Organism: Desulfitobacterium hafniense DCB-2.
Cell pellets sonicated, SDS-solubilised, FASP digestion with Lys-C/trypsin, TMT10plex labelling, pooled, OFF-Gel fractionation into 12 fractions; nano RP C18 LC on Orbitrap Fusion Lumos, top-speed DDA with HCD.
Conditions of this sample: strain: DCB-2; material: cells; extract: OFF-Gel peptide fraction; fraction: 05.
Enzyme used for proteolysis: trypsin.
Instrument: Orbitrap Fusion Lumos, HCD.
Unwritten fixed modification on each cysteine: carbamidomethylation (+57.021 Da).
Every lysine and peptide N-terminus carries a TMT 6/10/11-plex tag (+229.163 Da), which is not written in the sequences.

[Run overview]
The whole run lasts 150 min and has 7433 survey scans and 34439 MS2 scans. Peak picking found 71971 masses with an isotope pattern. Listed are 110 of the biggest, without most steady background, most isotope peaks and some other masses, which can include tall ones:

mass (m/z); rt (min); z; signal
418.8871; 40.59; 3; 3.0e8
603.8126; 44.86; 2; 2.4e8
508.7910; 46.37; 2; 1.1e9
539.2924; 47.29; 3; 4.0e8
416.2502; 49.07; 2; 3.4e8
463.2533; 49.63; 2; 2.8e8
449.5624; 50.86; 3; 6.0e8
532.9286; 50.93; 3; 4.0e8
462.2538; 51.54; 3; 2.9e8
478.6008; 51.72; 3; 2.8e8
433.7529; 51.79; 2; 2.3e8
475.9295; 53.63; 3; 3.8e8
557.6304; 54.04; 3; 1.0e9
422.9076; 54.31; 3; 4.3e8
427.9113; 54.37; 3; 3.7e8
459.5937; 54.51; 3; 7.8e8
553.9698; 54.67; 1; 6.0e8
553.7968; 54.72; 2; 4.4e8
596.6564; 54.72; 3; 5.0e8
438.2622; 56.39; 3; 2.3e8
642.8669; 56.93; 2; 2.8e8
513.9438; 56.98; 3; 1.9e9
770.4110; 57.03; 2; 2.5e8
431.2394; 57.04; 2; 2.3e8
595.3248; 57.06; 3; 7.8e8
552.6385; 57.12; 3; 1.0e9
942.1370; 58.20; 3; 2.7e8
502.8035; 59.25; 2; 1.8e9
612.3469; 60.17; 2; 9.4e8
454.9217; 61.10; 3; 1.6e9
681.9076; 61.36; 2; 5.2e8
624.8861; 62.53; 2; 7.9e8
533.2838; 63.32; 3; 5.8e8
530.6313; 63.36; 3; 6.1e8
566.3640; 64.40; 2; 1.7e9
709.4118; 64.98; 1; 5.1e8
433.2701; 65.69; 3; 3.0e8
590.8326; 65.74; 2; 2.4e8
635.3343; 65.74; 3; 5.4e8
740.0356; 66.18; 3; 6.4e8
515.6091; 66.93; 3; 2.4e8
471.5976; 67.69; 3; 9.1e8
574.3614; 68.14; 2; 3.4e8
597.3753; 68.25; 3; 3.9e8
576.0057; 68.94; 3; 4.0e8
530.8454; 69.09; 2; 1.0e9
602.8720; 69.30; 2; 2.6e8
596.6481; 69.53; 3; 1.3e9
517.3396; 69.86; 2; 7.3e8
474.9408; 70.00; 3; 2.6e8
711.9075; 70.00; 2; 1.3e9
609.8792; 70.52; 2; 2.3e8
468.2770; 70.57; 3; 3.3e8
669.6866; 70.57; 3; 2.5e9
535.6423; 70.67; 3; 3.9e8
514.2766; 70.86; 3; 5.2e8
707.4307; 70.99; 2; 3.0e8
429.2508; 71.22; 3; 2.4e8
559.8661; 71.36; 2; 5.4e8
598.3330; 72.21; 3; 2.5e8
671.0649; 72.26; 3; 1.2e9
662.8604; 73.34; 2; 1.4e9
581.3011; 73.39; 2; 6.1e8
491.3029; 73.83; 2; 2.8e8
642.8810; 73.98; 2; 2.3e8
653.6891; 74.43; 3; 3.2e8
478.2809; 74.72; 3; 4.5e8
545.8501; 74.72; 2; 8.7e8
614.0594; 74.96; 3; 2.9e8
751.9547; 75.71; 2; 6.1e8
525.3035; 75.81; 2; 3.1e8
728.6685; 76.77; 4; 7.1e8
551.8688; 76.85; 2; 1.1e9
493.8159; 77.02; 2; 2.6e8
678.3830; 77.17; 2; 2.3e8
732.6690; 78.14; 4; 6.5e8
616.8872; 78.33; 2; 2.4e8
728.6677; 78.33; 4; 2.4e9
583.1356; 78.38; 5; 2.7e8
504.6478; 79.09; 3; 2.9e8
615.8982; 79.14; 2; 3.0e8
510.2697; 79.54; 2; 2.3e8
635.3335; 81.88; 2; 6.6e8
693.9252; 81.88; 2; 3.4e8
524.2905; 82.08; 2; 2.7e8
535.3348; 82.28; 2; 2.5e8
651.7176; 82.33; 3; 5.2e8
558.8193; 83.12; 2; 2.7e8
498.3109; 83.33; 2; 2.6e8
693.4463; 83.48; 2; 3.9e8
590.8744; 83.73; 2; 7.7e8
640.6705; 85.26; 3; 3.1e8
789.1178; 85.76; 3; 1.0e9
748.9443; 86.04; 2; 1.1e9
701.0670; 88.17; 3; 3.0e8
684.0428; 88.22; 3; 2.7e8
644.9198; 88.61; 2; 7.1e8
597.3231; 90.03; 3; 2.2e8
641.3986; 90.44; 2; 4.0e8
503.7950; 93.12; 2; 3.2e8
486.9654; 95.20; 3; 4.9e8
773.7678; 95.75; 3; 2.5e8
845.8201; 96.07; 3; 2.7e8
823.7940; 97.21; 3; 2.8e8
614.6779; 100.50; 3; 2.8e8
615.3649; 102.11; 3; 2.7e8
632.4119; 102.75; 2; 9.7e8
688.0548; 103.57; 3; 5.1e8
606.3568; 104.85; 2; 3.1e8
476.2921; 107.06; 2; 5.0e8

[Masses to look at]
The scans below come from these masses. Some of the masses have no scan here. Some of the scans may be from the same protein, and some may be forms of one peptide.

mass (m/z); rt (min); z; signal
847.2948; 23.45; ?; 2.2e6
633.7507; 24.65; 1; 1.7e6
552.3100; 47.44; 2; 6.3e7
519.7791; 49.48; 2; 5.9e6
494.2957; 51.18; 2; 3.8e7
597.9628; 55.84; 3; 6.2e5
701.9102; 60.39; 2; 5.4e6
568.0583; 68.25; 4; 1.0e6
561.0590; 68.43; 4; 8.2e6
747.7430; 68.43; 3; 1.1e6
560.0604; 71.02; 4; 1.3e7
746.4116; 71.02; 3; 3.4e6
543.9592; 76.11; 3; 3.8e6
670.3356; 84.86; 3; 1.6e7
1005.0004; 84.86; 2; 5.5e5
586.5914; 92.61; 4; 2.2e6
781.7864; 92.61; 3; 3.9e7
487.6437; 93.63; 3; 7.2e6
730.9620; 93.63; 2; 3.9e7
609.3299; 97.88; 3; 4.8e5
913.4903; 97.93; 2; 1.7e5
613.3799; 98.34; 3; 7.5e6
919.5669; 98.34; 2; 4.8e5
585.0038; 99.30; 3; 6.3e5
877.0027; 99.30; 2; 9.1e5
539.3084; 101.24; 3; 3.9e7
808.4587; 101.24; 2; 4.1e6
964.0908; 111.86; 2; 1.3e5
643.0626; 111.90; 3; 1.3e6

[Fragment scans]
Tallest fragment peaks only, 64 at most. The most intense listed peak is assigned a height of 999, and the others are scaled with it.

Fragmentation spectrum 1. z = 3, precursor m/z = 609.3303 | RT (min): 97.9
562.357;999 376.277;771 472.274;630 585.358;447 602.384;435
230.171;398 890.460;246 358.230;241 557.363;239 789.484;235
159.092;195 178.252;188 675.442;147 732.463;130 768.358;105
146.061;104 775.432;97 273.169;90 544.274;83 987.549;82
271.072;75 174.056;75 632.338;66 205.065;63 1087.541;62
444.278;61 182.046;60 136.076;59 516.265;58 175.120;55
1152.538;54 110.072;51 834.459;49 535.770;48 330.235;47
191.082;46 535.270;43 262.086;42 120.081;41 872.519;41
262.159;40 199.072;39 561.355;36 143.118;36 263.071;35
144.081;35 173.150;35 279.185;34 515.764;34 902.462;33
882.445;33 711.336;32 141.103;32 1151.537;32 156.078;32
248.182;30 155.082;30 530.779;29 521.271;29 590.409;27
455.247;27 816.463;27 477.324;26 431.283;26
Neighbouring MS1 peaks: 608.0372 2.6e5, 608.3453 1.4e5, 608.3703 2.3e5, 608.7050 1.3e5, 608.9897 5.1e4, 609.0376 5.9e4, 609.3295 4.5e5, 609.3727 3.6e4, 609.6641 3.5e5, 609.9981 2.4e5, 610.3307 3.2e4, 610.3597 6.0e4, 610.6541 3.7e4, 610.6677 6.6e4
Assigned peaks:
| m/z | ion |
|---|---|
| 376.277 | y1 |
| 562.357 | y2 |
| 675.442 | y3 |
| 732.463 | y4 |
| 789.484 | y5 |
| 358.230 | b1 |
| 472.274 | b2 |
| 585.358 | b3 |
| 775.432 | b4 |
| 890.460 | b5 |
| 1151.537 | b8 |
| 273.169 | y2-NH3++ |
| 872.519 | y6-CH4SO |
| 987.549 | y7-CH4SO |
| 455.247 | b2-NH3 |
| 1087.541 | b8-CH4SO |
| 330.235 | a1 |
| 444.278 | a2 |
| 557.363 | a3 |
| 205.065 | int. M[+15.9949]G |
| 262.086 | int. M[+15.9949]GG |
| 263.071 | int. DM[+15.9949] |
| 159.092 | immonium W |
| 230.171 | whole tag |
Putative peptide: QNIW[+3.9949]DM[+15.9949]GGLWK
Confidence: high

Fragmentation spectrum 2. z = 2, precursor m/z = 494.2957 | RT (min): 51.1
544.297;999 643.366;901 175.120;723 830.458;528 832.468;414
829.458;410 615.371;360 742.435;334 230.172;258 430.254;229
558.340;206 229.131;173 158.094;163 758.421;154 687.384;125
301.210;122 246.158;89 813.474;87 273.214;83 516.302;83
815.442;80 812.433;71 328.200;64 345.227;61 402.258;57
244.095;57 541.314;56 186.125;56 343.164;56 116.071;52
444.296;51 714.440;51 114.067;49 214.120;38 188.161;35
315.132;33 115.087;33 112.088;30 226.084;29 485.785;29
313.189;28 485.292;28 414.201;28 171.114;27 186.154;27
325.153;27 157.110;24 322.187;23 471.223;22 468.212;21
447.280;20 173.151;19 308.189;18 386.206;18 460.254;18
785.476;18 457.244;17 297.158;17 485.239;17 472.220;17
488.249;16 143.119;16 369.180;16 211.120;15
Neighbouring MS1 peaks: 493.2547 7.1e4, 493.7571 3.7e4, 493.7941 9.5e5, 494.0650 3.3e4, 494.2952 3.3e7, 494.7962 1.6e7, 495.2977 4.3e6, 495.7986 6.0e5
Assigned peaks:
| m/z | ion |
|---|---|
| 175.120 | y1 |
| 246.158 | y2 |
| 345.227 | y3 |
| 444.296 | y4 |
| 558.340 | y5 |
| 687.384 | y6 |
| 301.210 | b1 |
| 430.254 | b2 |
| 544.297 | b3 |
| 643.366 | b4 |
| 742.435 | b5 |
| 813.474 | b6 |
| 157.110 | y1-H2O |
| 158.094 | y1-NH3 |
| 229.131 | y2-NH3 |
| 328.200 | y3-NH3 |
| 541.314 | y5-NH3 |
| 273.214 | a1 |
| 402.258 | a2 |
| 516.302 | a3 |
| 615.371 | a4 |
| 714.440 | a5 |
| 785.476 | a6 |
| 485.292 | precursor-H2O++ |
| 485.785 | precursor-NH3++ |
| 143.119 | int. VA-CO |
| 171.114 | int. VA |
| 186.125 | int. NV-CO |
| 214.120 | int. NV |
| 226.084 | int. EN-H2O |
| 244.095 | int. EN |
| 313.189 | int. NVV |
| 325.153 | int. ENV-H2O |
| 343.164 | int. ENV |
| 112.088 | immonium R-NH3 |
| 230.172 | whole tag |
Putative peptide: AENVVAR
Confidence: very high

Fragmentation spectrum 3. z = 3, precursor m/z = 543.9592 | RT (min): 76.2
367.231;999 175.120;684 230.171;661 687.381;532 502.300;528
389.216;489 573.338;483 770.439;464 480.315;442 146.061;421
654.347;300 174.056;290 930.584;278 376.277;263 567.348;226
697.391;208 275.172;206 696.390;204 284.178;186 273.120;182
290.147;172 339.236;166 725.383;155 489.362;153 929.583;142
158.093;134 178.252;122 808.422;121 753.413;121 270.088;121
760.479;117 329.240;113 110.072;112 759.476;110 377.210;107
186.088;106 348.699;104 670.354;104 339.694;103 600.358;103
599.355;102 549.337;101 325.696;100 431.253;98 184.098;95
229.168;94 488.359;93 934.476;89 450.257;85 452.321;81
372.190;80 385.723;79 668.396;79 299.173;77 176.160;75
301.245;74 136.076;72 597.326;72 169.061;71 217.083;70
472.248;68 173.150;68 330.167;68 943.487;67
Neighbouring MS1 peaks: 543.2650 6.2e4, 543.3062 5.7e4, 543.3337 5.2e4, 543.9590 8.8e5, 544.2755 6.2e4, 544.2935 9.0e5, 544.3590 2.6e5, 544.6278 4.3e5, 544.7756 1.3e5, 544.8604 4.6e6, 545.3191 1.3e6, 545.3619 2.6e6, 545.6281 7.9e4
Assigned peaks:
| m/z | ion |
|---|---|
| 175.120 | y1 |
| 290.147 | y2 |
| 389.216 | y3 |
| 502.300 | y4 |
| 573.338 | y5 |
| 687.381 | y6 |
| 934.476 | y8 |
| 367.231 | b1 |
| 480.315 | b2 |
| 567.348 | b3 |
| 284.178 | b3++ |
| 696.390 | b4 |
| 348.699 | b4++ |
| 753.413 | b5 |
| 377.210 | b5++ |
| 943.487 | b6 |
| 472.248 | b6++ |
| 158.093 | y1-NH3 |
| 273.120 | y2-NH3 |
| 372.190 | y3-NH3 |
| 670.354 | y6-NH3 |
| 549.337 | b3-H2O |
| 275.172 | b3-H2O++ |
| 339.694 | b4-H2O++ |
| 339.236 | a1 |
| 452.321 | a2 |
| 668.396 | a4 |
| 186.088 | int. NA |
| 217.083 | int. SE |
| 299.173 | int. NAL |
| 330.167 | int. LSE |
| 110.072 | immonium H |
| 230.171 | whole tag |
Putative peptide: HLSEGW[+3.9949]NALVDR
Confidence: high

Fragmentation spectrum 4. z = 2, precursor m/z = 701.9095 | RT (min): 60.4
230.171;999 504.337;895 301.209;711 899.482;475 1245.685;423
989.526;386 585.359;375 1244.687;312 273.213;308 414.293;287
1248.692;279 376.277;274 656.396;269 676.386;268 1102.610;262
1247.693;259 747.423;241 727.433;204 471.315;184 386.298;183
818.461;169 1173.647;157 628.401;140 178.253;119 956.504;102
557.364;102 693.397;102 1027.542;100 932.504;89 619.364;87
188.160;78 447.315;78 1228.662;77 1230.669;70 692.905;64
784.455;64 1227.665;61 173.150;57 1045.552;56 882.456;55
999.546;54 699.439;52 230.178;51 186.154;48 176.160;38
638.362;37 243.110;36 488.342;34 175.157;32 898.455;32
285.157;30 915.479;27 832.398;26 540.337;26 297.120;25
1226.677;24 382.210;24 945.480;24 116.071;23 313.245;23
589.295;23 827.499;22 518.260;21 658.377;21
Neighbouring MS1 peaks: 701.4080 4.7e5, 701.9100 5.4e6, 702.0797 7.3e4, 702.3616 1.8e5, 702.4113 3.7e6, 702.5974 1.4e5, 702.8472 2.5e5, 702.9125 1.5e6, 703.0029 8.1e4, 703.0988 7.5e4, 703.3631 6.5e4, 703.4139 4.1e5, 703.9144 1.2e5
Assigned peaks:
| m/z | ion |
|---|---|
| 376.277 | y1 |
| 447.315 | y2 |
| 504.337 | y3 |
| 619.364 | y4 |
| 676.386 | y5 |
| 747.423 | y6 |
| 818.461 | y7 |
| 932.504 | y8 |
| 989.526 | y9 |
| 1102.610 | y10 |
| 301.209 | b1 |
| 414.293 | b2 |
| 471.315 | b3 |
| 585.359 | b4 |
| 656.396 | b5 |
| 727.433 | b6 |
| 784.455 | b7 |
| 899.482 | b8 |
| 956.504 | b9 |
| 1027.542 | b10 |
| 658.377 | y5-H2O |
| 915.479 | y8-NH3 |
| 882.456 | b8-NH3 |
| 273.213 | a1 |
| 386.298 | a2 |
| 557.364 | a4 |
| 628.401 | a5 |
| 699.439 | a6 |
| 999.546 | a10 |
| 692.905 | precursor-H2O++ |
| 693.397 | precursor-NH3++ |
| 243.110 | int. GNA |
| 285.157 | int. IGN |
| 230.171 | whole tag |
Putative peptide: AIGNAAGDGAK
Confidence: very high

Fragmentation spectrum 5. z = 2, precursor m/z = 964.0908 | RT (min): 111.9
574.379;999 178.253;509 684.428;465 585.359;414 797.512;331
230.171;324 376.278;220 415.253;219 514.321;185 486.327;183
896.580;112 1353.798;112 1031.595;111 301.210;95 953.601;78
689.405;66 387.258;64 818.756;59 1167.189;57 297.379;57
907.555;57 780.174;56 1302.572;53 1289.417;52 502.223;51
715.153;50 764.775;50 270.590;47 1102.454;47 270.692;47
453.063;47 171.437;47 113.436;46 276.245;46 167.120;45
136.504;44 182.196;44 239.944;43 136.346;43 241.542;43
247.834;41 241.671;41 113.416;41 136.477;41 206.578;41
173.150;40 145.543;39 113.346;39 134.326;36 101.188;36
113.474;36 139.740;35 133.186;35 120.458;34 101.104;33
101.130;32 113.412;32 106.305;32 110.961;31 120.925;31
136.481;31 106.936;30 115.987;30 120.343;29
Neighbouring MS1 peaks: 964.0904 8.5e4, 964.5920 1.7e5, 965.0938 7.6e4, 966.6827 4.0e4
Assigned peaks:
| m/z | ion |
|---|---|
| 376.278 | y1 |
| 574.379 | y3 |
| 689.405 | y4 |
| 1031.595 | y8 |
| 301.210 | b1 |
| 415.253 | b2 |
| 514.321 | b3 |
| 585.359 | b4 |
| 684.428 | b5 |
| 797.512 | b6 |
| 896.580 | b7 |
| 953.601 | b8 |
| 1353.798 | b12 |
| 387.258 | a2 |
| 486.327 | a3 |
| 230.171 | whole tag |
Putative peptide: ANVAVLVGTALDPTK
Confidence: very high

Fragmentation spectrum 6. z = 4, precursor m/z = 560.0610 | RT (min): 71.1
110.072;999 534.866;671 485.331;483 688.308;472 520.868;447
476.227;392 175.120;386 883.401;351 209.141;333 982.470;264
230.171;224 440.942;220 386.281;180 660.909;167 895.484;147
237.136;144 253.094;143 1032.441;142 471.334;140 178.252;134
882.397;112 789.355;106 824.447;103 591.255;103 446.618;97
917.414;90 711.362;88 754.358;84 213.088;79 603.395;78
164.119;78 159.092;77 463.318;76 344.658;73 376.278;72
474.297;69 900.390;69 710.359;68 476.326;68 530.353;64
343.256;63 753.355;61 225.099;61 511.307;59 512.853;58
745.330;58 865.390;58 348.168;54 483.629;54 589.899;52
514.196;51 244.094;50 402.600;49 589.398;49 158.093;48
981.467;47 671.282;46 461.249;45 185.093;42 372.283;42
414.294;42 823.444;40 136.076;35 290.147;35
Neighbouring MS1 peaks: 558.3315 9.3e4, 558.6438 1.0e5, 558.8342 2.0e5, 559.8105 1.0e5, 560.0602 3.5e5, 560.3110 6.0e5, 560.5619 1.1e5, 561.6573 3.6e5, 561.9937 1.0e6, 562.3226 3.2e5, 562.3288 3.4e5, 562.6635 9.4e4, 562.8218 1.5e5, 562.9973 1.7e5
Assigned peaks:
| m/z | ion |
|---|---|
| 175.120 | y1 |
| 290.147 | y2 |
| 476.227 | y3 |
| 591.255 | y4 |
| 688.308 | y5 |
| 344.658 | y5++ |
| 789.355 | y6 |
| 917.414 | y7 |
| 1032.441 | y8 |
| 343.256 | b1 |
| 414.294 | b2 |
| 386.281 | b3++ |
| 485.331 | b5++ |
| 534.866 | b6++ |
| 603.395 | b7++ |
| 402.600 | b7+++ |
| 660.909 | b8++ |
| 440.942 | b8+++ |
| 483.629 | b9+++ |
| 158.093 | y1-NH3 |
| 671.282 | y5-NH3 |
| 900.390 | y7-NH3 |
| 476.326 | b5-H2O++ |
| 185.093 | int. PD-CO |
| 209.141 | int. VH-CO |
| 213.088 | int. PD |
| 225.099 | int. HD-CO |
| 237.136 | int. VH |
| 244.094 | int. DQ |
| 253.094 | int. HD |
| 514.196 | int. PDWD |
| 110.072 | immonium H |
| 159.092 | immonium W |
| 230.171 | whole tag |
Putative peptide: LAKPTVHDQTPDWDR
Confidence: very high

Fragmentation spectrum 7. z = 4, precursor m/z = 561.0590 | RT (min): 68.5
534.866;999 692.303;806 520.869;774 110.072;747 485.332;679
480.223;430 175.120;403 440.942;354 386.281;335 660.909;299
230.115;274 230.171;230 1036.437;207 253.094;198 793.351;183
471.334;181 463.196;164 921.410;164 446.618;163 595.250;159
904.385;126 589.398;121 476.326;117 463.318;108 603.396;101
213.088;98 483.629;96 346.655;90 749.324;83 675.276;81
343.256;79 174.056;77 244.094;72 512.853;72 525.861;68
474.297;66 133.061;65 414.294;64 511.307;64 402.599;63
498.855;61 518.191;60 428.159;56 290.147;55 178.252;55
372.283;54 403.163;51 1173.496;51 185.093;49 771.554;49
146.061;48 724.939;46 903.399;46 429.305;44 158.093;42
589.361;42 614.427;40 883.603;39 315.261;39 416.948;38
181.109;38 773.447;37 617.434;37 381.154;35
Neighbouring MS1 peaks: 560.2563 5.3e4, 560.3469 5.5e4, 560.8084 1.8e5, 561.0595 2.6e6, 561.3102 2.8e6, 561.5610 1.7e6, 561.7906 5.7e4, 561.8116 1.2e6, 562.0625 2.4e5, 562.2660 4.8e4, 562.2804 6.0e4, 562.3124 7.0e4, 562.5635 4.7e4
Compared with scan 6, the neutral mass is about 3.99 Da heavier. Shared peaks include scan 6's b6++, b7++, b7+++, b8++, b8+++, b9+++, y1 and y2. Shifted by that mass, divided by the ion's charge: scan 6's y3 to 480.223, y4 to 595.250, y5 to 692.303, y5++ to 346.655, y6 to 793.351.
Assigned peaks:
| m/z | ion |
|---|---|
| 175.120 | y1 |
| 290.147 | y2 |
| 480.223 | y3 |
| 595.250 | y4 |
| 692.303 | y5 |
| 346.655 | y5++ |
| 793.351 | y6 |
| 921.410 | y7 |
| 1036.437 | y8 |
| 1173.496 | y9 |
| 343.256 | b1 |
| 414.294 | b2 |
| 771.554 | b3 |
| 386.281 | b3++ |
| 485.332 | b5++ |
| 534.866 | b6++ |
| 603.396 | b7++ |
| 402.599 | b7+++ |
| 660.909 | b8++ |
| 440.942 | b8+++ |
| 724.939 | b9++ |
| 483.629 | b9+++ |
| 158.093 | y1-NH3 |
| 463.196 | y3-NH3 |
| 675.276 | y5-NH3 |
| 903.399 | y7-H2O |
| 904.385 | y7-NH3 |
| 476.326 | b5-H2O++ |
| 525.861 | b6-H2O++ |
| 315.261 | a1 |
| 185.093 | int. PD-CO |
| 213.088 | int. PD |
| 230.115 | int. QT |
| 244.094 | int. DQ |
| 253.094 | int. HD |
| 381.154 | int. HDQ |
| 403.163 | int. PDW[+3.9949] |
| 429.305 | int. AK |
| 518.191 | int. PDW[+3.9949]D |
| 110.072 | immonium H |
| 230.171 | whole tag |
Putative peptide: LAKPTVHDQTPDW[+3.9949]DR
Confidence: high

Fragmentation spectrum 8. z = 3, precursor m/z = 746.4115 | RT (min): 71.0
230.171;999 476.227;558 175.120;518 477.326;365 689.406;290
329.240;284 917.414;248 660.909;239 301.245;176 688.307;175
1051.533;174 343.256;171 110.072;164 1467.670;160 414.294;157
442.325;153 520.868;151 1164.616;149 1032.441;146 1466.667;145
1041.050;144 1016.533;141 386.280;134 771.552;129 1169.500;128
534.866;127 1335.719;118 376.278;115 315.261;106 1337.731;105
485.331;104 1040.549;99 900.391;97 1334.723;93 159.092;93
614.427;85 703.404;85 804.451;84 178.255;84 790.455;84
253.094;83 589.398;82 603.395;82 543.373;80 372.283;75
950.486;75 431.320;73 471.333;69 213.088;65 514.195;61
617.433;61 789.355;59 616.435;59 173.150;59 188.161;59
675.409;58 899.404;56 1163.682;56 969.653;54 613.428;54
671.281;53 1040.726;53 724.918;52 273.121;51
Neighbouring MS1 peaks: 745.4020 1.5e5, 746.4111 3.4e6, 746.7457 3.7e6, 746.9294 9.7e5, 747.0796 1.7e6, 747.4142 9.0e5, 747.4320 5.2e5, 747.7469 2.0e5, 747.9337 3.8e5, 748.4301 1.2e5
The same neutral mass as scan 6, at another charge and at about the same time. Recurring here: scan 6's b7++, b8++, y1, y3, y5, y6, y7 and y8.
Assigned peaks:
| m/z | ion |
|---|---|
| 175.120 | y1 |
| 476.227 | y3 |
| 688.307 | y5 |
| 789.355 | y6 |
| 917.414 | y7 |
| 1032.441 | y8 |
| 1169.500 | y9 |
| 1466.667 | y12 |
| 343.256 | b1 |
| 414.294 | b2 |
| 771.552 | b3 |
| 386.280 | b3++ |
| 969.653 | b5 |
| 485.331 | b5++ |
| 534.866 | b6++ |
| 603.395 | b7++ |
| 660.909 | b8++ |
| 273.121 | y2-NH3 |
| 671.281 | y5-NH3 |
| 899.404 | y7-H2O |
| 900.391 | y7-NH3 |
| 315.261 | a1 |
| 213.088 | int. PD |
| 253.094 | int. HD |
| 514.195 | int. PDWD |
| 110.072 | immonium H |
| 159.092 | immonium W |
| 230.171 | whole tag |
| 1467.670 | y12 M+1 |
Putative peptide: LAKPTVHDQTPDWDR
Confidence: very high
Likely co-fragmented peptide: VITCTPDTK, charge 2, m/z 746.93; its peaks: y1 376.278, b2 442.325, y2 477.326, b3 543.373, y4 689.406, b4 703.404, y5 790.455, b5 804.451, y6 950.486, b7 1016.533, y7 1051.533, y8 1164.616

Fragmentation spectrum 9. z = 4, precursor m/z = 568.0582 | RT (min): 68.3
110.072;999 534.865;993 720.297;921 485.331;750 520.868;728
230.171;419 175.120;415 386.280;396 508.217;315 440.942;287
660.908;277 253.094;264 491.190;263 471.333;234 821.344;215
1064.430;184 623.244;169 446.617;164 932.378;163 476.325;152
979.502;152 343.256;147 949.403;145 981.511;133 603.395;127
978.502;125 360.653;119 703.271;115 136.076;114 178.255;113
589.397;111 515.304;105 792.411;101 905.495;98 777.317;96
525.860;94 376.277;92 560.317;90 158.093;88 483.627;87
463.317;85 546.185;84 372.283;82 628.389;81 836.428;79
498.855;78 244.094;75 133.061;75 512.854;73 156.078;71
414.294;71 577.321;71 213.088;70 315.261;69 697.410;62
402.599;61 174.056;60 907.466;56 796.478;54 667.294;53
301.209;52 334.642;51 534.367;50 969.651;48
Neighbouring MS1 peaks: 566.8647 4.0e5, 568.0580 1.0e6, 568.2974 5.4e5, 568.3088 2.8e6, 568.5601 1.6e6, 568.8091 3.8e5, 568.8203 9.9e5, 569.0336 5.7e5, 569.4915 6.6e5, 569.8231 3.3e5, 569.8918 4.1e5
Relative to scan 6, the neutral mass is about 31.99 Da heavier. The peaks in common include scan 6's b5++, b6++, b7++, b7+++, b8++, b8+++, b9+++ and y1. Shifted by that mass, divided by the ion's charge: scan 6's y3 to 508.217, y4 to 623.244, y5 to 720.297, y5++ to 360.653, y6 to 821.344.
Assigned peaks:
| m/z | ion |
|---|---|
| 175.120 | y1 |
| 508.217 | y3 |
| 623.244 | y4 |
| 720.297 | y5 |
| 360.653 | y5++ |
| 821.344 | y6 |
| 949.403 | y7 |
| 1064.430 | y8 |
| 343.256 | b1 |
| 414.294 | b2 |
| 386.280 | b3++ |
| 969.651 | b5 |
| 485.331 | b5++ |
| 534.865 | b6++ |
| 603.395 | b7++ |
| 402.599 | b7+++ |
| 660.908 | b8++ |
| 440.942 | b8+++ |
| 483.627 | b9+++ |
| 158.093 | y1-NH3 |
| 491.190 | y3-NH3 |
| 703.271 | y5-NH3 |
| 932.378 | y7-NH3 |
| 476.325 | b5-H2O++ |
| 525.860 | b6-H2O++ |
| 315.261 | a1 |
| 213.088 | int. PD |
| 244.094 | int. DQ |
| 253.094 | int. HD |
| 546.185 | int. PDW[+31.9898]D |
| 110.072 | immonium H |
| 230.171 | whole tag |
Putative peptide: LAKPTVHDQTPDW[+31.9898]DR
Confidence: high

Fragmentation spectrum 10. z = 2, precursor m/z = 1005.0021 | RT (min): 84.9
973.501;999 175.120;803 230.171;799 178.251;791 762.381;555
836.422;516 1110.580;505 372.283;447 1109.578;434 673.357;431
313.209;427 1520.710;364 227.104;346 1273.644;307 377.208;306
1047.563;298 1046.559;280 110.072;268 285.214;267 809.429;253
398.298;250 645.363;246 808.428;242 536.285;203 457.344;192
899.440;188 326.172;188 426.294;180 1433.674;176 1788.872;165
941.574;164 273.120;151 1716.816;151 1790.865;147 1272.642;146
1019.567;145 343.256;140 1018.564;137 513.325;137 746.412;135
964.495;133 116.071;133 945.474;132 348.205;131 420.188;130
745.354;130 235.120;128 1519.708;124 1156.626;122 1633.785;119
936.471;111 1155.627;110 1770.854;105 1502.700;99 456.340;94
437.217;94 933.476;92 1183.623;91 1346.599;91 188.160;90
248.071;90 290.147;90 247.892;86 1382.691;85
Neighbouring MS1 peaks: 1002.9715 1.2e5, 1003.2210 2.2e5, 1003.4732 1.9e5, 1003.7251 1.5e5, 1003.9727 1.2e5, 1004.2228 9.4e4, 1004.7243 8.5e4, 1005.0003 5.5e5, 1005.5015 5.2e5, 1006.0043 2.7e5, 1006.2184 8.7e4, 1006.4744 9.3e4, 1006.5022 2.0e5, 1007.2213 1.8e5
Assigned peaks:
| m/z | ion |
|---|---|
| 175.120 | y1 |
| 290.147 | y2 |
| 437.217 | y3 |
| 536.285 | y4 |
| 762.381 | y6 |
| 899.440 | y7 |
| 1109.578 | y9 |
| 1272.642 | y10 |
| 1519.708 | y12 |
| 377.208 | b1 |
| 273.120 | y2-NH3 |
| 420.188 | y3-NH3 |
| 745.354 | y6-NH3 |
| 426.294 | b2-CH4SO |
| 513.325 | b3-CH4SO |
| 673.357 | b4-CH4SO |
| 836.422 | b5-CH4SO |
| 933.476 | b6-CH4SO |
| 1046.559 | b7-CH4SO |
| 1183.623 | b8-CH4SO |
| 326.172 | int. PEV |
| 348.205 | int. PIH |
| 110.072 | immonium H |
| 230.171 | whole tag |
| 1047.563 | b7-CH4SO M+1 |
| 1110.580 | y9 M+1 |
Putative peptide: M[+15.9949]ISCYPIHPEVFDR
Confidence: very high

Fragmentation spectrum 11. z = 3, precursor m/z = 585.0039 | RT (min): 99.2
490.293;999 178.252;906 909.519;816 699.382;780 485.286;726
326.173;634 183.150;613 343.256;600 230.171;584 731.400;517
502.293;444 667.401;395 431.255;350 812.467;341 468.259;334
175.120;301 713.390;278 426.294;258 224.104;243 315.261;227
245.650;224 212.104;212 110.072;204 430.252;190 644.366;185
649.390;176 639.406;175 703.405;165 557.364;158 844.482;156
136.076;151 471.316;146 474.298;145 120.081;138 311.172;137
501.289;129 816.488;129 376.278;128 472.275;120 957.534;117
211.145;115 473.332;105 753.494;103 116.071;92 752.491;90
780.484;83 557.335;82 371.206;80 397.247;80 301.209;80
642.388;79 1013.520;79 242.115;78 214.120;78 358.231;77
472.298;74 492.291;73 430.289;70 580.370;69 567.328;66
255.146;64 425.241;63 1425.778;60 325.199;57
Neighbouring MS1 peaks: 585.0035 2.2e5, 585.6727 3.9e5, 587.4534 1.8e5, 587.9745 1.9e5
Assigned peaks:
| m/z | ion |
|---|---|
| 175.120 | y1 |
| 485.286 | y4 |
| 699.382 | y6 |
| 812.467 | y7 |
| 909.519 | y8 |
| 343.256 | b1 |
| 490.293 | b2 |
| 644.366 | b4 |
| 731.400 | b5 |
| 844.482 | b6 |
| 371.206 | y3-NH3 |
| 468.259 | y4-NH3 |
| 567.328 | y5-NH3 |
| 426.294 | b2-CH4SO |
| 580.370 | b4-CH4SO |
| 667.401 | b5-CH4SO |
| 713.390 | b5-H2O |
| 780.484 | b6-CH4SO |
| 315.261 | a1 |
| 703.405 | a5 |
| 816.488 | a6 |
| 183.150 | int. IP-CO |
| 211.145 | int. IP |
| 212.104 | int. PN |
| 214.120 | int. NV |
| 224.104 | int. PGS-H2O |
| 242.115 | int. PGS |
| 311.172 | int. VPN |
| 326.173 | int. PLD |
| 425.241 | int. PLDV |
| 230.171 | whole tag |
Putative peptide: IM[+15.9949]PGSIPLDVPNVR
Confidence: high
Alternative assignments: IMP[+15.9949]GSIPLDVPNVR, very low
Too few site-determining ions to place the modification firmly.

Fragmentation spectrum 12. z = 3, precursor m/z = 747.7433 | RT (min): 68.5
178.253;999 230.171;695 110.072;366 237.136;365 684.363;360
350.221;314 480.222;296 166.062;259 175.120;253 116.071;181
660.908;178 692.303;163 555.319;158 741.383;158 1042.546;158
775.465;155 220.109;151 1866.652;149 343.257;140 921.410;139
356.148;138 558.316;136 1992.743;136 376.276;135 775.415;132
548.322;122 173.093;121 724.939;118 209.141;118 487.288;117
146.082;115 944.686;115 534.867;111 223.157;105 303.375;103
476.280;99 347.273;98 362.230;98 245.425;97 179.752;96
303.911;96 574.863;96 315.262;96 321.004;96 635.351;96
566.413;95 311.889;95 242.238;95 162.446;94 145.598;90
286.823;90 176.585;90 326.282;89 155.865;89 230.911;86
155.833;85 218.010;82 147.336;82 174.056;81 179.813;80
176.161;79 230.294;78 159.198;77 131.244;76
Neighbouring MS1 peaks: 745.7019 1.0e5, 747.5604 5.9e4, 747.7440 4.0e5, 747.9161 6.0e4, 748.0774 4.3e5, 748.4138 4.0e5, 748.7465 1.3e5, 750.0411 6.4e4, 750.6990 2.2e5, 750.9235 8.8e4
Same neutral mass as scan 7, in a different charge state and at about the same time. Recurring here: scan 7's b1, b6++, b8++, b9++, y1, y3, y5 and y7.
Assigned peaks:
| m/z | ion |
|---|---|
| 175.120 | y1 |
| 480.222 | y3 |
| 692.303 | y5 |
| 921.410 | y7 |
| 343.257 | b1 |
| 534.867 | b6++ |
| 660.908 | b8++ |
| 724.939 | b9++ |
| 775.465 | b10++ |
| 315.262 | a1 |
| 110.072 | immonium H |
| 230.171 | whole tag |
Putative peptide: LAKPTVHDQTPDW[+3.9949]DR
Confidence: high

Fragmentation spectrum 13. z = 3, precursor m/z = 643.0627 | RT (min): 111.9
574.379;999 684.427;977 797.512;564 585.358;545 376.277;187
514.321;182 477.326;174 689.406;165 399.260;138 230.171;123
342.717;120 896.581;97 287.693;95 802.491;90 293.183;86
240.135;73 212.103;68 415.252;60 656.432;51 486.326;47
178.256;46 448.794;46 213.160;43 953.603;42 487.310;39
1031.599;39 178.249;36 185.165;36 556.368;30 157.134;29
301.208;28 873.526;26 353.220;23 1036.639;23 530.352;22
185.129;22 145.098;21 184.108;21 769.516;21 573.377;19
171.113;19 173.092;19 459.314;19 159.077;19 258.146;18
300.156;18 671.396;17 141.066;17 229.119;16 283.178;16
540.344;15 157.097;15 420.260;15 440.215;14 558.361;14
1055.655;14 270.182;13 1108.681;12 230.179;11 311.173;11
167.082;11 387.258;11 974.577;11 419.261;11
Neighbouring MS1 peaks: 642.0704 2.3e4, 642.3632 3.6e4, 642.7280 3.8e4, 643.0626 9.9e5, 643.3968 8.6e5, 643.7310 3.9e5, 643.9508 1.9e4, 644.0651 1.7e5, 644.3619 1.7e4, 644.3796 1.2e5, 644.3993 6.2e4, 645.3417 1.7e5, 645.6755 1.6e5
The same neutral mass as scan 5, at another charge and at about the same time. Recurring here: that scan's b5, b6, b7, b8, y1, y3, y4 and y8.
Assigned peaks:
| m/z | ion |
|---|---|
| 376.277 | y1 |
| 477.326 | y2 |
| 574.379 | y3 |
| 287.693 | y3++ |
| 689.406 | y4 |
| 802.491 | y5 |
| 873.526 | y6 |
| 974.577 | y7 |
| 1031.599 | y8 |
| 301.208 | b1 |
| 415.252 | b2 |
| 514.321 | b3 |
| 585.358 | b4 |
| 684.427 | b5 |
| 797.512 | b6 |
| 896.581 | b7 |
| 953.603 | b8 |
| 459.314 | y2-H2O |
| 556.368 | y3-H2O |
| 671.396 | y4-H2O |
| 1036.639 | b9-H2O |
| 387.258 | a2 |
| 486.326 | a3 |
| 656.432 | a5 |
| 769.516 | a6 |
| 141.066 | int. GT-H2O |
| 145.098 | int. TA-CO |
| 157.097 | int. VG |
| 157.134 | int. AL-CO |
| 159.077 | int. GT |
| 171.113 | int. VA |
| 173.092 | int. TA |
| 185.129 | int. AL |
| 185.165 | int. VL-CO |
| 213.160 | int. VL |
| 229.119 | int. LD |
| 240.135 | int. VGT-H2O |
| 258.146 | int. VGT |
| 270.182 | int. VAV |
| 300.156 | int. ALD |
| 230.171 | whole tag |
Putative peptide: ANVAVLVGTALDPTK
Confidence: very high

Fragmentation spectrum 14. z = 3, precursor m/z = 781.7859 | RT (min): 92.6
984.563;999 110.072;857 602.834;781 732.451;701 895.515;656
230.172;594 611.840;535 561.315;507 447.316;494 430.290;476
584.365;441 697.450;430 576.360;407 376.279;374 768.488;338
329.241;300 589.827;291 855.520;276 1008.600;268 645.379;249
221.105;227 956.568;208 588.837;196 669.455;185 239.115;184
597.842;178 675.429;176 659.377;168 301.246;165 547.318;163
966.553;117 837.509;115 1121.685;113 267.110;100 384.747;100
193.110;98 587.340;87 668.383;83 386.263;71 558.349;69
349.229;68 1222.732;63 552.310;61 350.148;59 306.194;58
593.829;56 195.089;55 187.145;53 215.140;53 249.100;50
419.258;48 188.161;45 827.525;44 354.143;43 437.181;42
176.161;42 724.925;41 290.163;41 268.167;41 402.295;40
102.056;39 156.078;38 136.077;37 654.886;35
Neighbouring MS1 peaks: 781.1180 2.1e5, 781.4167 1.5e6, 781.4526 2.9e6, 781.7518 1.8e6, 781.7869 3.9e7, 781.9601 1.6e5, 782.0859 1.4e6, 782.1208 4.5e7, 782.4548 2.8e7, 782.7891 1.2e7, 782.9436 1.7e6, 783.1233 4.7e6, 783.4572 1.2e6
Assigned peaks:
| m/z | ion |
|---|---|
| 376.279 | y1 |
| 447.316 | y2 |
| 576.360 | y3 |
| 675.429 | y4 |
| 732.451 | y5 |
| 895.515 | y6 |
| 1008.600 | y7 |
| 1121.685 | y8 |
| 1222.732 | y9 |
| 329.241 | b1 |
| 430.290 | b2 |
| 584.365 | b4 |
| 697.450 | b5 |
| 768.488 | b6 |
| 855.520 | b7 |
| 984.563 | b8 |
| 561.315 | b9++ |
| 611.840 | b10++ |
| 668.383 | b11++ |
| 724.925 | b12++ |
| 558.349 | y3-H2O |
| 837.509 | b7-H2O |
| 966.553 | b8-H2O |
| 552.310 | b9-H2O++ |
| 602.834 | b10-H2O++ |
| 659.377 | b11-H2O++ |
| 301.246 | a1 |
| 402.295 | a2 |
| 669.455 | a5 |
| 827.525 | a7 |
| 956.568 | a8 |
| 187.145 | int. TL-CO |
| 215.140 | int. TL |
| 221.105 | int. HT-H2O |
| 239.115 | int. HT |
| 249.100 | int. EH-H2O |
| 267.110 | int. EH |
| 268.167 | int. PGI |
| 354.143 | int. SEH |
| 102.056 | immonium E |
| 110.072 | immonium H |
| 136.077 | immonium Y |
| 230.172 | whole tag |
Putative peptide: VTPGIASEHTLLYGVEAK
Confidence: very high

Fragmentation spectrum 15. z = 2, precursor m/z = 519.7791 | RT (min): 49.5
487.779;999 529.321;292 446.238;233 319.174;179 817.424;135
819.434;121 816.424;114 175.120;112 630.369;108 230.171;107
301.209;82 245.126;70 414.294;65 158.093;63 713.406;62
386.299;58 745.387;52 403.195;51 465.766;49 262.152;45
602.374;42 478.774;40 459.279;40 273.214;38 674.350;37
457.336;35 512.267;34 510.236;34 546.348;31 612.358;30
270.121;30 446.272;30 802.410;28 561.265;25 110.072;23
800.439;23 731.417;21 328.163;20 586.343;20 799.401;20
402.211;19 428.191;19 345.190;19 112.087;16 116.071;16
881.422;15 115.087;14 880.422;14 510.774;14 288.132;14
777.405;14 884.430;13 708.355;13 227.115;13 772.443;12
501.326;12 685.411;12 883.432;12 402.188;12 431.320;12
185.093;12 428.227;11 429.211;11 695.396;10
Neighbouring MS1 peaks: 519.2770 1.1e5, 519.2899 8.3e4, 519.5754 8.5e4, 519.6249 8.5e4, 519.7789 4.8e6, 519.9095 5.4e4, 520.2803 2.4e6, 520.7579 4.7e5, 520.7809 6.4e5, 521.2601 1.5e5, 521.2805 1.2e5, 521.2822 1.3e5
Assigned peaks:
| m/z | ion |
|---|---|
| 175.120 | y1 |
| 262.152 | y2 |
| 510.236 | y4 |
| 301.209 | b1 |
| 414.294 | b2 |
| 529.321 | b3 |
| 630.369 | b4 |
| 777.405 | b5 |
| 158.093 | y1-NH3 |
| 245.126 | y2-NH3 |
| 345.190 | y3-CH4SO |
| 446.238 | y4-CH4SO |
| 561.265 | y5-CH4SO |
| 674.350 | y6-CH4SO |
| 612.358 | b4-H2O |
| 713.406 | b5-CH4SO |
| 800.439 | b6-CH4SO |
| 273.214 | a1 |
| 386.299 | a2 |
| 501.326 | a3 |
| 602.374 | a4 |
| 487.779 | precursor-CH4SO++ |
| 510.774 | precursor-H2O++ |
| 112.087 | immonium R-NH3 |
| 230.171 | whole tag |
Putative peptide: ALDTM[+15.9949]SR
Confidence: very high

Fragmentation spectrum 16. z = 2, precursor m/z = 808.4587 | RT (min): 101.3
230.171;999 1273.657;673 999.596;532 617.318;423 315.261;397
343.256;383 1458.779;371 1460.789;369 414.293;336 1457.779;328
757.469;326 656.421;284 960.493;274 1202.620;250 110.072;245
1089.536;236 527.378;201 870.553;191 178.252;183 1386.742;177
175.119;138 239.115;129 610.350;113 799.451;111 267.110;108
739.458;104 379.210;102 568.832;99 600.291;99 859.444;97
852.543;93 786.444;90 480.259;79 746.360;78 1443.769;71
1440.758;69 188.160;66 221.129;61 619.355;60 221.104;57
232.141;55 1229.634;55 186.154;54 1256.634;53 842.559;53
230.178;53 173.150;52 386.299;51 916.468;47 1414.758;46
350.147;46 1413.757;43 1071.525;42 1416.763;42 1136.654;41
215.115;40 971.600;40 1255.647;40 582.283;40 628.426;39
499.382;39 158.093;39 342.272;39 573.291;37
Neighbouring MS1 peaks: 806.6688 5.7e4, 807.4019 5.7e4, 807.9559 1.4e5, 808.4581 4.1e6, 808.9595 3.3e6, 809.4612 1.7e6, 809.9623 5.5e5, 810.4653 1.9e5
Assigned peaks:
| m/z | ion |
|---|---|
| 175.119 | y1 |
| 232.141 | y2 |
| 379.210 | y3 |
| 480.259 | y4 |
| 617.318 | y5 |
| 746.360 | y6 |
| 859.444 | y7 |
| 960.493 | y8 |
| 1089.536 | y9 |
| 1202.620 | y10 |
| 1273.657 | y11 |
| 343.256 | b1 |
| 414.293 | b2 |
| 527.378 | b3 |
| 656.421 | b4 |
| 757.469 | b5 |
| 870.553 | b6 |
| 999.596 | b7 |
| 1136.654 | b8 |
| 568.832 | b8++ |
| 619.355 | b9++ |
| 158.093 | y1-NH3 |
| 215.115 | y2-NH3 |
| 600.291 | y5-NH3 |
| 1071.525 | y9-H2O |
| 1255.647 | y11-H2O |
| 1256.634 | y11-NH3 |
| 739.458 | b5-H2O |
| 852.543 | b6-H2O |
| 610.350 | b9-H2O++ |
| 315.261 | a1 |
| 386.299 | a2 |
| 499.382 | a3 |
| 628.426 | a4 |
| 842.559 | a6 |
| 971.600 | a7 |
| 799.451 | precursor-H2O++ |
| 221.104 | int. HT-H2O |
| 239.115 | int. HT |
| 267.110 | int. EH |
| 110.072 | immonium H |
| 230.171 | whole tag |
Putative peptide: IALETIEHTFGR
Confidence: very high

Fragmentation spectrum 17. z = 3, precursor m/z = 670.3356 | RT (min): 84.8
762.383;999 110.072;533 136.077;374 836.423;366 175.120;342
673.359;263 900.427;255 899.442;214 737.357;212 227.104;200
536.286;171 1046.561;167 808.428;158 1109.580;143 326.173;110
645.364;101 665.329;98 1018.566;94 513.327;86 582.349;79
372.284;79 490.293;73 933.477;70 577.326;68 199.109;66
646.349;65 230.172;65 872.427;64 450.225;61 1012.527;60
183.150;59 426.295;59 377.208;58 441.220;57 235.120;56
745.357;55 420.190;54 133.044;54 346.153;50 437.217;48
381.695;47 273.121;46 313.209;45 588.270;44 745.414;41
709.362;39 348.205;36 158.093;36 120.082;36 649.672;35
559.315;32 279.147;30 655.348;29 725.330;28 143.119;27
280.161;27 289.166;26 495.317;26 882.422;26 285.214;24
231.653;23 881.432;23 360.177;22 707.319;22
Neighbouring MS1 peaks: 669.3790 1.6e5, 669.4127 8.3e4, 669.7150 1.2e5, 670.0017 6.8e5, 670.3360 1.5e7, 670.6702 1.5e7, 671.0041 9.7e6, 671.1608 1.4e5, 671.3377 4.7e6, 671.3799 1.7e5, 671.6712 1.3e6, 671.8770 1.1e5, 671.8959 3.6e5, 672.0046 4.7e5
Same neutral mass as scan 10, at another charge and at about the same time. Shared peaks include scan 10's b1, y1, y3, y4, y6, y7 and y9.
Assigned peaks:
| m/z | ion |
|---|---|
| 175.120 | y1 |
| 437.217 | y3 |
| 536.286 | y4 |
| 665.329 | y5 |
| 762.383 | y6 |
| 381.695 | y6++ |
| 899.442 | y7 |
| 450.225 | y7++ |
| 1012.527 | y8 |
| 1109.580 | y9 |
| 377.208 | b1 |
| 490.293 | b2 |
| 577.326 | b3 |
| 737.357 | b4 |
| 900.427 | b5 |
| 158.093 | y1-NH3 |
| 273.121 | y2-NH3 |
| 420.190 | y3-NH3 |
| 745.357 | y6-NH3 |
| 881.432 | y7-H2O |
| 441.220 | y7-H2O++ |
| 426.295 | b2-CH4SO |
| 513.327 | b3-CH4SO |
| 559.315 | b3-H2O |
| 673.359 | b4-CH4SO |
| 836.423 | b5-CH4SO |
| 933.477 | b6-CH4SO |
| 1046.561 | b7-CH4SO |
| 709.362 | a4 |
| 872.427 | a5 |
| 199.109 | int. PE-CO |
| 227.104 | int. PE |
| 235.120 | int. HP |
| 326.173 | int. PEV |
| 348.205 | int. PIH |
| 588.270 | int. PEVFD |
| 110.072 | immonium H |
| 120.082 | immonium F |
| 133.044 | immonium C(cam) |
| 136.077 | immonium Y |
| 230.172 | whole tag |
Putative peptide: M[+15.9949]ISCYPIHPEVFDR
Confidence: very high

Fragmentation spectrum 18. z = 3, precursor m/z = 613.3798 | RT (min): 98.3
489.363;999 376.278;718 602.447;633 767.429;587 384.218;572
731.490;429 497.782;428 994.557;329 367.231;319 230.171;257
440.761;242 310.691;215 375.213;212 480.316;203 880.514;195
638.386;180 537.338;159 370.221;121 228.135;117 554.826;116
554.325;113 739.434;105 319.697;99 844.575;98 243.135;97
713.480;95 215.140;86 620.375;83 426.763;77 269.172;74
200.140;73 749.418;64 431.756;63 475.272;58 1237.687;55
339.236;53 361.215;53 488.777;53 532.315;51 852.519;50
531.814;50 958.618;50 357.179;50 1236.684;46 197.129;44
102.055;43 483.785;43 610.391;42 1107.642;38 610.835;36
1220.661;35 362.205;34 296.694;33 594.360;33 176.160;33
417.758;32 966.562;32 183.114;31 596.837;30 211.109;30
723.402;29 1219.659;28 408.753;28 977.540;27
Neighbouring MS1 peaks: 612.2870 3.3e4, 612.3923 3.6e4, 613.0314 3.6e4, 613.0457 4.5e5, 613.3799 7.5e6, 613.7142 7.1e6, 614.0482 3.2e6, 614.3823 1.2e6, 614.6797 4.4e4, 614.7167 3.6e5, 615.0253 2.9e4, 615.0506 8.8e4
Assigned peaks:
| m/z | ion |
|---|---|
| 376.278 | y1 |
| 489.363 | y2 |
| 602.447 | y3 |
| 731.490 | y4 |
| 844.575 | y5 |
| 958.618 | y6 |
| 367.231 | b1 |
| 480.316 | b2 |
| 537.338 | b3 |
| 269.172 | b3++ |
| 638.386 | b4 |
| 319.697 | b4++ |
| 767.429 | b5 |
| 384.218 | b5++ |
| 880.514 | b6 |
| 440.761 | b6++ |
| 994.557 | b7 |
| 497.782 | b7++ |
| 1107.642 | b8 |
| 554.325 | b8++ |
| 1236.684 | b9 |
| 713.480 | y4-H2O |
| 620.375 | b4-H2O |
| 310.691 | b4-H2O++ |
| 749.418 | b5-H2O |
| 375.213 | b5-H2O++ |
| 431.756 | b6-H2O++ |
| 977.540 | b7-NH3 |
| 488.777 | b7-H2O++ |
| 1219.659 | b9-NH3 |
| 339.236 | a1 |
| 610.391 | a4 |
| 739.434 | a5 |
| 852.519 | a6 |
| 966.562 | a7 |
| 200.140 | int. LN-CO |
| 215.140 | int. EL-CO |
| 228.135 | int. LN |
| 243.135 | int. EL |
| 357.179 | int. ELN |
| 102.055 | immonium E |
| 230.171 | whole tag |
| 554.826 | b8++ M+1 |
| 1220.661 | b9-NH3 M+1 |
| 1237.687 | b9 M+1 |
Putative peptide: HLGTELNLEILK
Confidence: very high

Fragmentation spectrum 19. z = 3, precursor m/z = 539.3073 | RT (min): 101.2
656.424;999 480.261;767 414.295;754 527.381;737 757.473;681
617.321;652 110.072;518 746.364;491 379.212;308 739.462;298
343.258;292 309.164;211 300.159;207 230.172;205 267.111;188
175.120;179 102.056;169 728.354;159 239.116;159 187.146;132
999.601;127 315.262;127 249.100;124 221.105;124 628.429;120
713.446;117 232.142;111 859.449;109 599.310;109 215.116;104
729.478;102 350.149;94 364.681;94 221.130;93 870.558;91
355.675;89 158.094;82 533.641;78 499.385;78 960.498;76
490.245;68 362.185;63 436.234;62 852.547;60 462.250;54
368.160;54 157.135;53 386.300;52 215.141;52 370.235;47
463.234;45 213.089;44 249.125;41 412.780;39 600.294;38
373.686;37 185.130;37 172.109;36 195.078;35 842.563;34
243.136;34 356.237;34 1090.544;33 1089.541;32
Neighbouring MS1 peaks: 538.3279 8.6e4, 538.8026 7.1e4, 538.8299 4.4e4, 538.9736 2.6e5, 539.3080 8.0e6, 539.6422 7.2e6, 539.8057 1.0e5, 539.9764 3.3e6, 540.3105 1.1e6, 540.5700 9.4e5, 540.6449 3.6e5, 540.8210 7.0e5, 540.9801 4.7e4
Same neutral mass as scan 16, at another charge and at about the same time. Shared peaks include that scan's y2, y3, y4, y5, y6, y7, y8 and y9.
Assigned peaks:
| m/z | ion |
|---|---|
| 175.120 | y1 |
| 232.142 | y2 |
| 379.212 | y3 |
| 480.261 | y4 |
| 617.321 | y5 |
| 309.164 | y5++ |
| 746.364 | y6 |
| 373.686 | y6++ |
| 859.449 | y7 |
| 960.498 | y8 |
| 1089.541 | y9 |
| 343.258 | b1 |
| 414.295 | b2 |
| 527.381 | b3 |
| 656.424 | b4 |
| 757.473 | b5 |
| 870.558 | b6 |
| 999.601 | b7 |
| 158.094 | y1-NH3 |
| 215.116 | y2-NH3 |
| 362.185 | y3-NH3 |
| 462.250 | y4-H2O |
| 463.234 | y4-NH3 |
| 599.310 | y5-H2O |
| 600.294 | y5-NH3 |
| 300.159 | y5-H2O++ |
| 728.354 | y6-H2O |
| 364.681 | y6-H2O++ |
| 739.462 | b5-H2O |
| 852.547 | b6-H2O |
| 315.262 | a1 |
| 386.300 | a2 |
| 499.385 | a3 |
| 628.429 | a4 |
| 729.478 | a5 |
| 842.563 | a6 |
| 157.135 | int. AL-CO |
| 185.130 | int. AL |
| 187.146 | int. TI-CO |
| 215.141 | int. TI |
| 221.105 | int. HT-H2O |
| 221.130 | int. TF-CO |
| 239.116 | int. HT |
| 243.136 | int. LE |
| 249.100 | int. EH-H2O |
| 249.125 | int. TF |
| 267.111 | int. EH |
| 350.149 | int. EHT-H2O |
| 368.160 | int. EHT |
| 102.056 | immonium E |
| 110.072 | immonium H |
| 230.172 | whole tag |
| 1090.544 | y9 M+1 |
Putative peptide: IALETIEHTFGR
Confidence: very high

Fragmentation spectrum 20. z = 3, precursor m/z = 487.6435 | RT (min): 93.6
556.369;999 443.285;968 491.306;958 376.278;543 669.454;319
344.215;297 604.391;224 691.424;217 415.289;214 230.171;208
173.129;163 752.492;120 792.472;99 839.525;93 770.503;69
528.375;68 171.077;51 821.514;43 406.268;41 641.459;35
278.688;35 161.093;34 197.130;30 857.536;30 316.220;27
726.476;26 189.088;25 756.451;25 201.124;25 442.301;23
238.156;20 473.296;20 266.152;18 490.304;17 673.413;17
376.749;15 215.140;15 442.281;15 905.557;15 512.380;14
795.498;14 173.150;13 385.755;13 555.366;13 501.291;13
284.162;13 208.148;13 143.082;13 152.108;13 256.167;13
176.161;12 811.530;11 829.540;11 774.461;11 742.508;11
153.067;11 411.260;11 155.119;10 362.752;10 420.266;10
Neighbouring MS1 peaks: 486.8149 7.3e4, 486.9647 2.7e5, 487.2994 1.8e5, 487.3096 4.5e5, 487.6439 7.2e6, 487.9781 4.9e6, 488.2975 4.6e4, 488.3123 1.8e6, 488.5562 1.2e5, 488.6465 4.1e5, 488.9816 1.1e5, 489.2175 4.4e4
Assigned peaks:
| m/z | ion |
|---|---|
| 376.278 | y1 |
| 491.306 | y2 |
| 604.391 | y3 |
| 691.424 | y4 |
| 792.472 | y5 |
| 905.557 | y6 |
| 344.215 | b1 |
| 443.285 | b2 |
| 556.369 | b3 |
| 669.454 | b4 |
| 770.503 | b5 |
| 857.536 | b6 |
| 473.296 | y2-H2O |
| 673.413 | y4-H2O |
| 774.461 | y5-H2O |
| 752.492 | b5-H2O |
| 839.525 | b6-H2O |
| 316.220 | a1 |
| 415.289 | a2 |
| 528.375 | a3 |
| 641.459 | a4 |
| 742.508 | a5 |
| 829.540 | a6 |
| 161.093 | int. TS-CO |
| 171.077 | int. TS-H2O |
| 173.129 | int. SI-CO |
| 189.088 | int. TS |
| 197.130 | int. LT-H2O |
| 201.124 | int. SI |
| 215.140 | int. LT |
| 230.171 | whole tag |
Putative peptide: NVLLTSIDK
Confidence: very high

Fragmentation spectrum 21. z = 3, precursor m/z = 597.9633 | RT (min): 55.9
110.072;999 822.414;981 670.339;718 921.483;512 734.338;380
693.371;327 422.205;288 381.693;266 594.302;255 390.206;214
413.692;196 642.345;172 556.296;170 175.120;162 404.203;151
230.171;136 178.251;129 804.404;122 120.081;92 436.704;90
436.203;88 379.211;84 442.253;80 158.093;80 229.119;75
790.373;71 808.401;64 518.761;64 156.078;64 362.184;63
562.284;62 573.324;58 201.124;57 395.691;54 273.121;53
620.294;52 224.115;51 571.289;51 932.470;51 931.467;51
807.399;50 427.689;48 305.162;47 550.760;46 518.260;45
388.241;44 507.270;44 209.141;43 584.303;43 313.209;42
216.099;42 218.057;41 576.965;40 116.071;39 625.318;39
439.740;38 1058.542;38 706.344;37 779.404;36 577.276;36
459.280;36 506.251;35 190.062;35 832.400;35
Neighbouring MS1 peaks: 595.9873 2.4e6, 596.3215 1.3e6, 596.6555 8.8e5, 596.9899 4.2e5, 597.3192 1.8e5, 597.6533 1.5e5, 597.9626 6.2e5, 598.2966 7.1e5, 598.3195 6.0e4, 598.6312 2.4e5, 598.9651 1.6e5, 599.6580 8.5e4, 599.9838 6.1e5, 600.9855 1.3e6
Assigned peaks:
| m/z | ion |
|---|---|
| 175.120 | y1 |
| 379.211 | y3 |
| 507.270 | y4 |
| 594.302 | y5 |
| 693.371 | y6 |
| 822.414 | y7 |
| 921.483 | y8 |
| 1058.542 | y9 |
| 506.251 | b2 |
| 620.294 | b3 |
| 734.338 | b4 |
| 436.203 | b5++ |
| 158.093 | y1-NH3 |
| 305.162 | y2-NH3 |
| 362.184 | y3-NH3 |
| 577.276 | y5-NH3 |
| 804.404 | y7-H2O |
| 442.253 | b2-CH4SO |
| 556.296 | b3-CH4SO |
| 670.339 | b4-CH4SO |
| 807.399 | b5-CH4SO |
| 427.689 | b5-NH3++ |
| 706.344 | a4 |
| 201.124 | int. VQ[+0.9840]-CO |
| 216.099 | int. SQ |
| 229.119 | int. VQ[+0.9840] |
| 273.121 | int. SQG |
| 110.072 | immonium H |
| 120.081 | immonium F |
| 230.171 | whole tag |
| 436.704 | b5++ M+1 |
Putative peptide: M[+15.9949]ENNHVQ[+0.9840]VSQGFR
Confidence: very high

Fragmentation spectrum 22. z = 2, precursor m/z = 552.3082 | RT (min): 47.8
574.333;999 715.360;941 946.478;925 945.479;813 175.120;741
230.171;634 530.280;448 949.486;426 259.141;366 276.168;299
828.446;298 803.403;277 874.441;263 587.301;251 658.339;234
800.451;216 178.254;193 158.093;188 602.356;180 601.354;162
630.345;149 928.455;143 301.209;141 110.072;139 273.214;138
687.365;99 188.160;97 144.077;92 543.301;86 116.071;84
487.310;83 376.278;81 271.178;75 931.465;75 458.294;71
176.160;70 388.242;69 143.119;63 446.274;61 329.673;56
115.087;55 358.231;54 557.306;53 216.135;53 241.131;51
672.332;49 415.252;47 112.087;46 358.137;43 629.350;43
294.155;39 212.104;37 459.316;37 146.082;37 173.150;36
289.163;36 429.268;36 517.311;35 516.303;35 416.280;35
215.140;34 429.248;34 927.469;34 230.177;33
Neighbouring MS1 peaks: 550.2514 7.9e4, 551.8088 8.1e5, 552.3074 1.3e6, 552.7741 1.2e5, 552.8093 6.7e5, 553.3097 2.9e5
Assigned peaks:
| m/z | ion |
|---|---|
| 175.120 | y1 |
| 276.168 | y2 |
| 446.274 | y4 |
| 517.311 | y5 |
| 574.333 | y6 |
| 803.403 | y9 |
| 301.209 | b1 |
| 358.231 | b2 |
| 415.252 | b3 |
| 530.280 | b4 |
| 587.301 | b5 |
| 658.339 | b6 |
| 715.360 | b7 |
| 828.446 | b8 |
| 158.093 | y1-NH3 |
| 259.141 | y2-NH3 |
| 429.248 | y4-NH3 |
| 557.306 | y6-NH3 |
| 672.332 | y7-NH3 |
| 273.214 | a1 |
| 630.345 | a6 |
| 687.365 | a7 |
| 800.451 | a8 |
| 543.301 | precursor-H2O++ |
| 215.140 | int. IT |
| 112.087 | immonium R-NH3 |
| 230.171 | whole tag |
Putative peptide: AGGDGAGITR
Confidence: very high

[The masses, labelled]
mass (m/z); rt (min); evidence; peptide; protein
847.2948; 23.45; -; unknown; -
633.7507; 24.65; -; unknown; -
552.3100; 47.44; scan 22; AGGDGAGITR; FAD-dependent protein C-terminal domain-containing protein (B8G0Z9)
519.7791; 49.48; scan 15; ALDTM[+15.9949]SR; Swt1-like HEPN domain-containing protein (B8FV58)
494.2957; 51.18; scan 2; AENVVAR; Proton-translocating NADH-quinone oxidoreductase, chain L (B8FRJ9)
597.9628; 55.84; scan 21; M[+15.9949]ENNHVQ[+0.9840]VSQGFR; Swt1-like HEPN domain-containing protein (B8FV58)
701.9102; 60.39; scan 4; AIGNAAGDGAK; Ferredoxin (B8G2H8)
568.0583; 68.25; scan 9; LAKPTVHDQTPDW[+31.9898]DR; Ferredoxin (B8G2H8)
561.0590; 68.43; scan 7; LAKPTVHDQTPDW[+3.9949]DR; Ferredoxin (B8G2H8)
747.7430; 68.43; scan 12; LAKPTVHDQTPDW[+3.9949]DR; Ferredoxin (B8G2H8)
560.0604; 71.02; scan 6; LAKPTVHDQTPDWDR; Ferredoxin (B8G2H8)
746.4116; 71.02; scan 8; LAKPTVHDQTPDWDR; Ferredoxin (B8G2H8)
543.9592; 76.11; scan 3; HLSEGW[+3.9949]NALVDR; Swt1-like HEPN domain-containing protein (B8FV58)
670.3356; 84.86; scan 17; M[+15.9949]ISCYPIHPEVFDR; Swt1-like HEPN domain-containing protein (B8FV58)
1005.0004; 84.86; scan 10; M[+15.9949]ISCYPIHPEVFDR; Swt1-like HEPN domain-containing protein (B8FV58)
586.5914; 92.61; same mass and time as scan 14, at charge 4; VTPGIASEHTLLYGVEAK; FAD-dependent protein C-terminal domain-containing protein (B8G0Z9)
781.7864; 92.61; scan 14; VTPGIASEHTLLYGVEAK; FAD-dependent protein C-terminal domain-containing protein (B8G0Z9)
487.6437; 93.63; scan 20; NVLLTSIDK; nuoB
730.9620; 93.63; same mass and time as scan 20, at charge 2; NVLLTSIDK; nuoB
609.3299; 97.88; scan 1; QNIW[+3.9949]DM[+15.9949]GGLWK; Proton-translocating NADH-quinone oxidoreductase, chain L (B8FRJ9)
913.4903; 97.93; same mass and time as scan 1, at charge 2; QNIW[+3.9949]DM[+15.9949]GGLWK; Proton-translocating NADH-quinone oxidoreductase, chain L (B8FRJ9)
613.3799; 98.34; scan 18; HLGTELNLEILK; FAD-dependent protein C-terminal domain-containing protein (B8G0Z9)
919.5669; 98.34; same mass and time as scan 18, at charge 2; HLGTELNLEILK; FAD-dependent protein C-terminal domain-containing protein (B8G0Z9)
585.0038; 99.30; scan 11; IM[+15.9949]PGSIPLDVPNVR (site uncertain); Swt1-like HEPN domain-containing protein (B8FV58)
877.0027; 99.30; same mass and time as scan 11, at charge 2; IM[+15.9949]PGSIPLDVPNVR (site uncertain); Swt1-like HEPN domain-containing protein (B8FV58)
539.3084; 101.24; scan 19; IALETIEHTFGR; Swt1-like HEPN domain-containing protein (B8FV58)
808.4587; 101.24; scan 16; IALETIEHTFGR; Swt1-like HEPN domain-containing protein (B8FV58)
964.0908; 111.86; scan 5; ANVAVLVGTALDPTK; Swt1-like HEPN domain-containing protein (B8FV58)
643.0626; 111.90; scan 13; ANVAVLVGTALDPTK; Swt1-like HEPN domain-containing protein (B8FV58)

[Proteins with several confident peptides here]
- Scans 1 and 2: 2 peptides of Proton-translocating NADH-quinone oxidoreductase, chain L (Dhaf_3743, B8FRJ9). These scans cover residues 379-389 and 539-545 of its 651 residues.
- Scans 3, 5, 10, 11, 13, 15, 16, 17, 19 and 21: 7 peptides of Swt1-like HEPN domain-containing protein (Dhaf_0639, B8FV58). These scans cover residues 1-13, 120-126, 306-320, 446-457, 519-532, 570-583 and 589-600 of its 1137 residues.
- Scans 4, 6, 7, 8, 9 and 12: 2 peptides of Ferredoxin (Dhaf_3310, B8G2H8). These scans cover residues 121-135 and 556-566 of its 608 residues.
- Scans 14, 18 and 22: 3 peptides of FAD-dependent protein C-terminal domain-containing protein (Dhaf_1155, B8G0Z9). These scans cover residues 156-167, 409-426 and 447-456 of its 477 residues.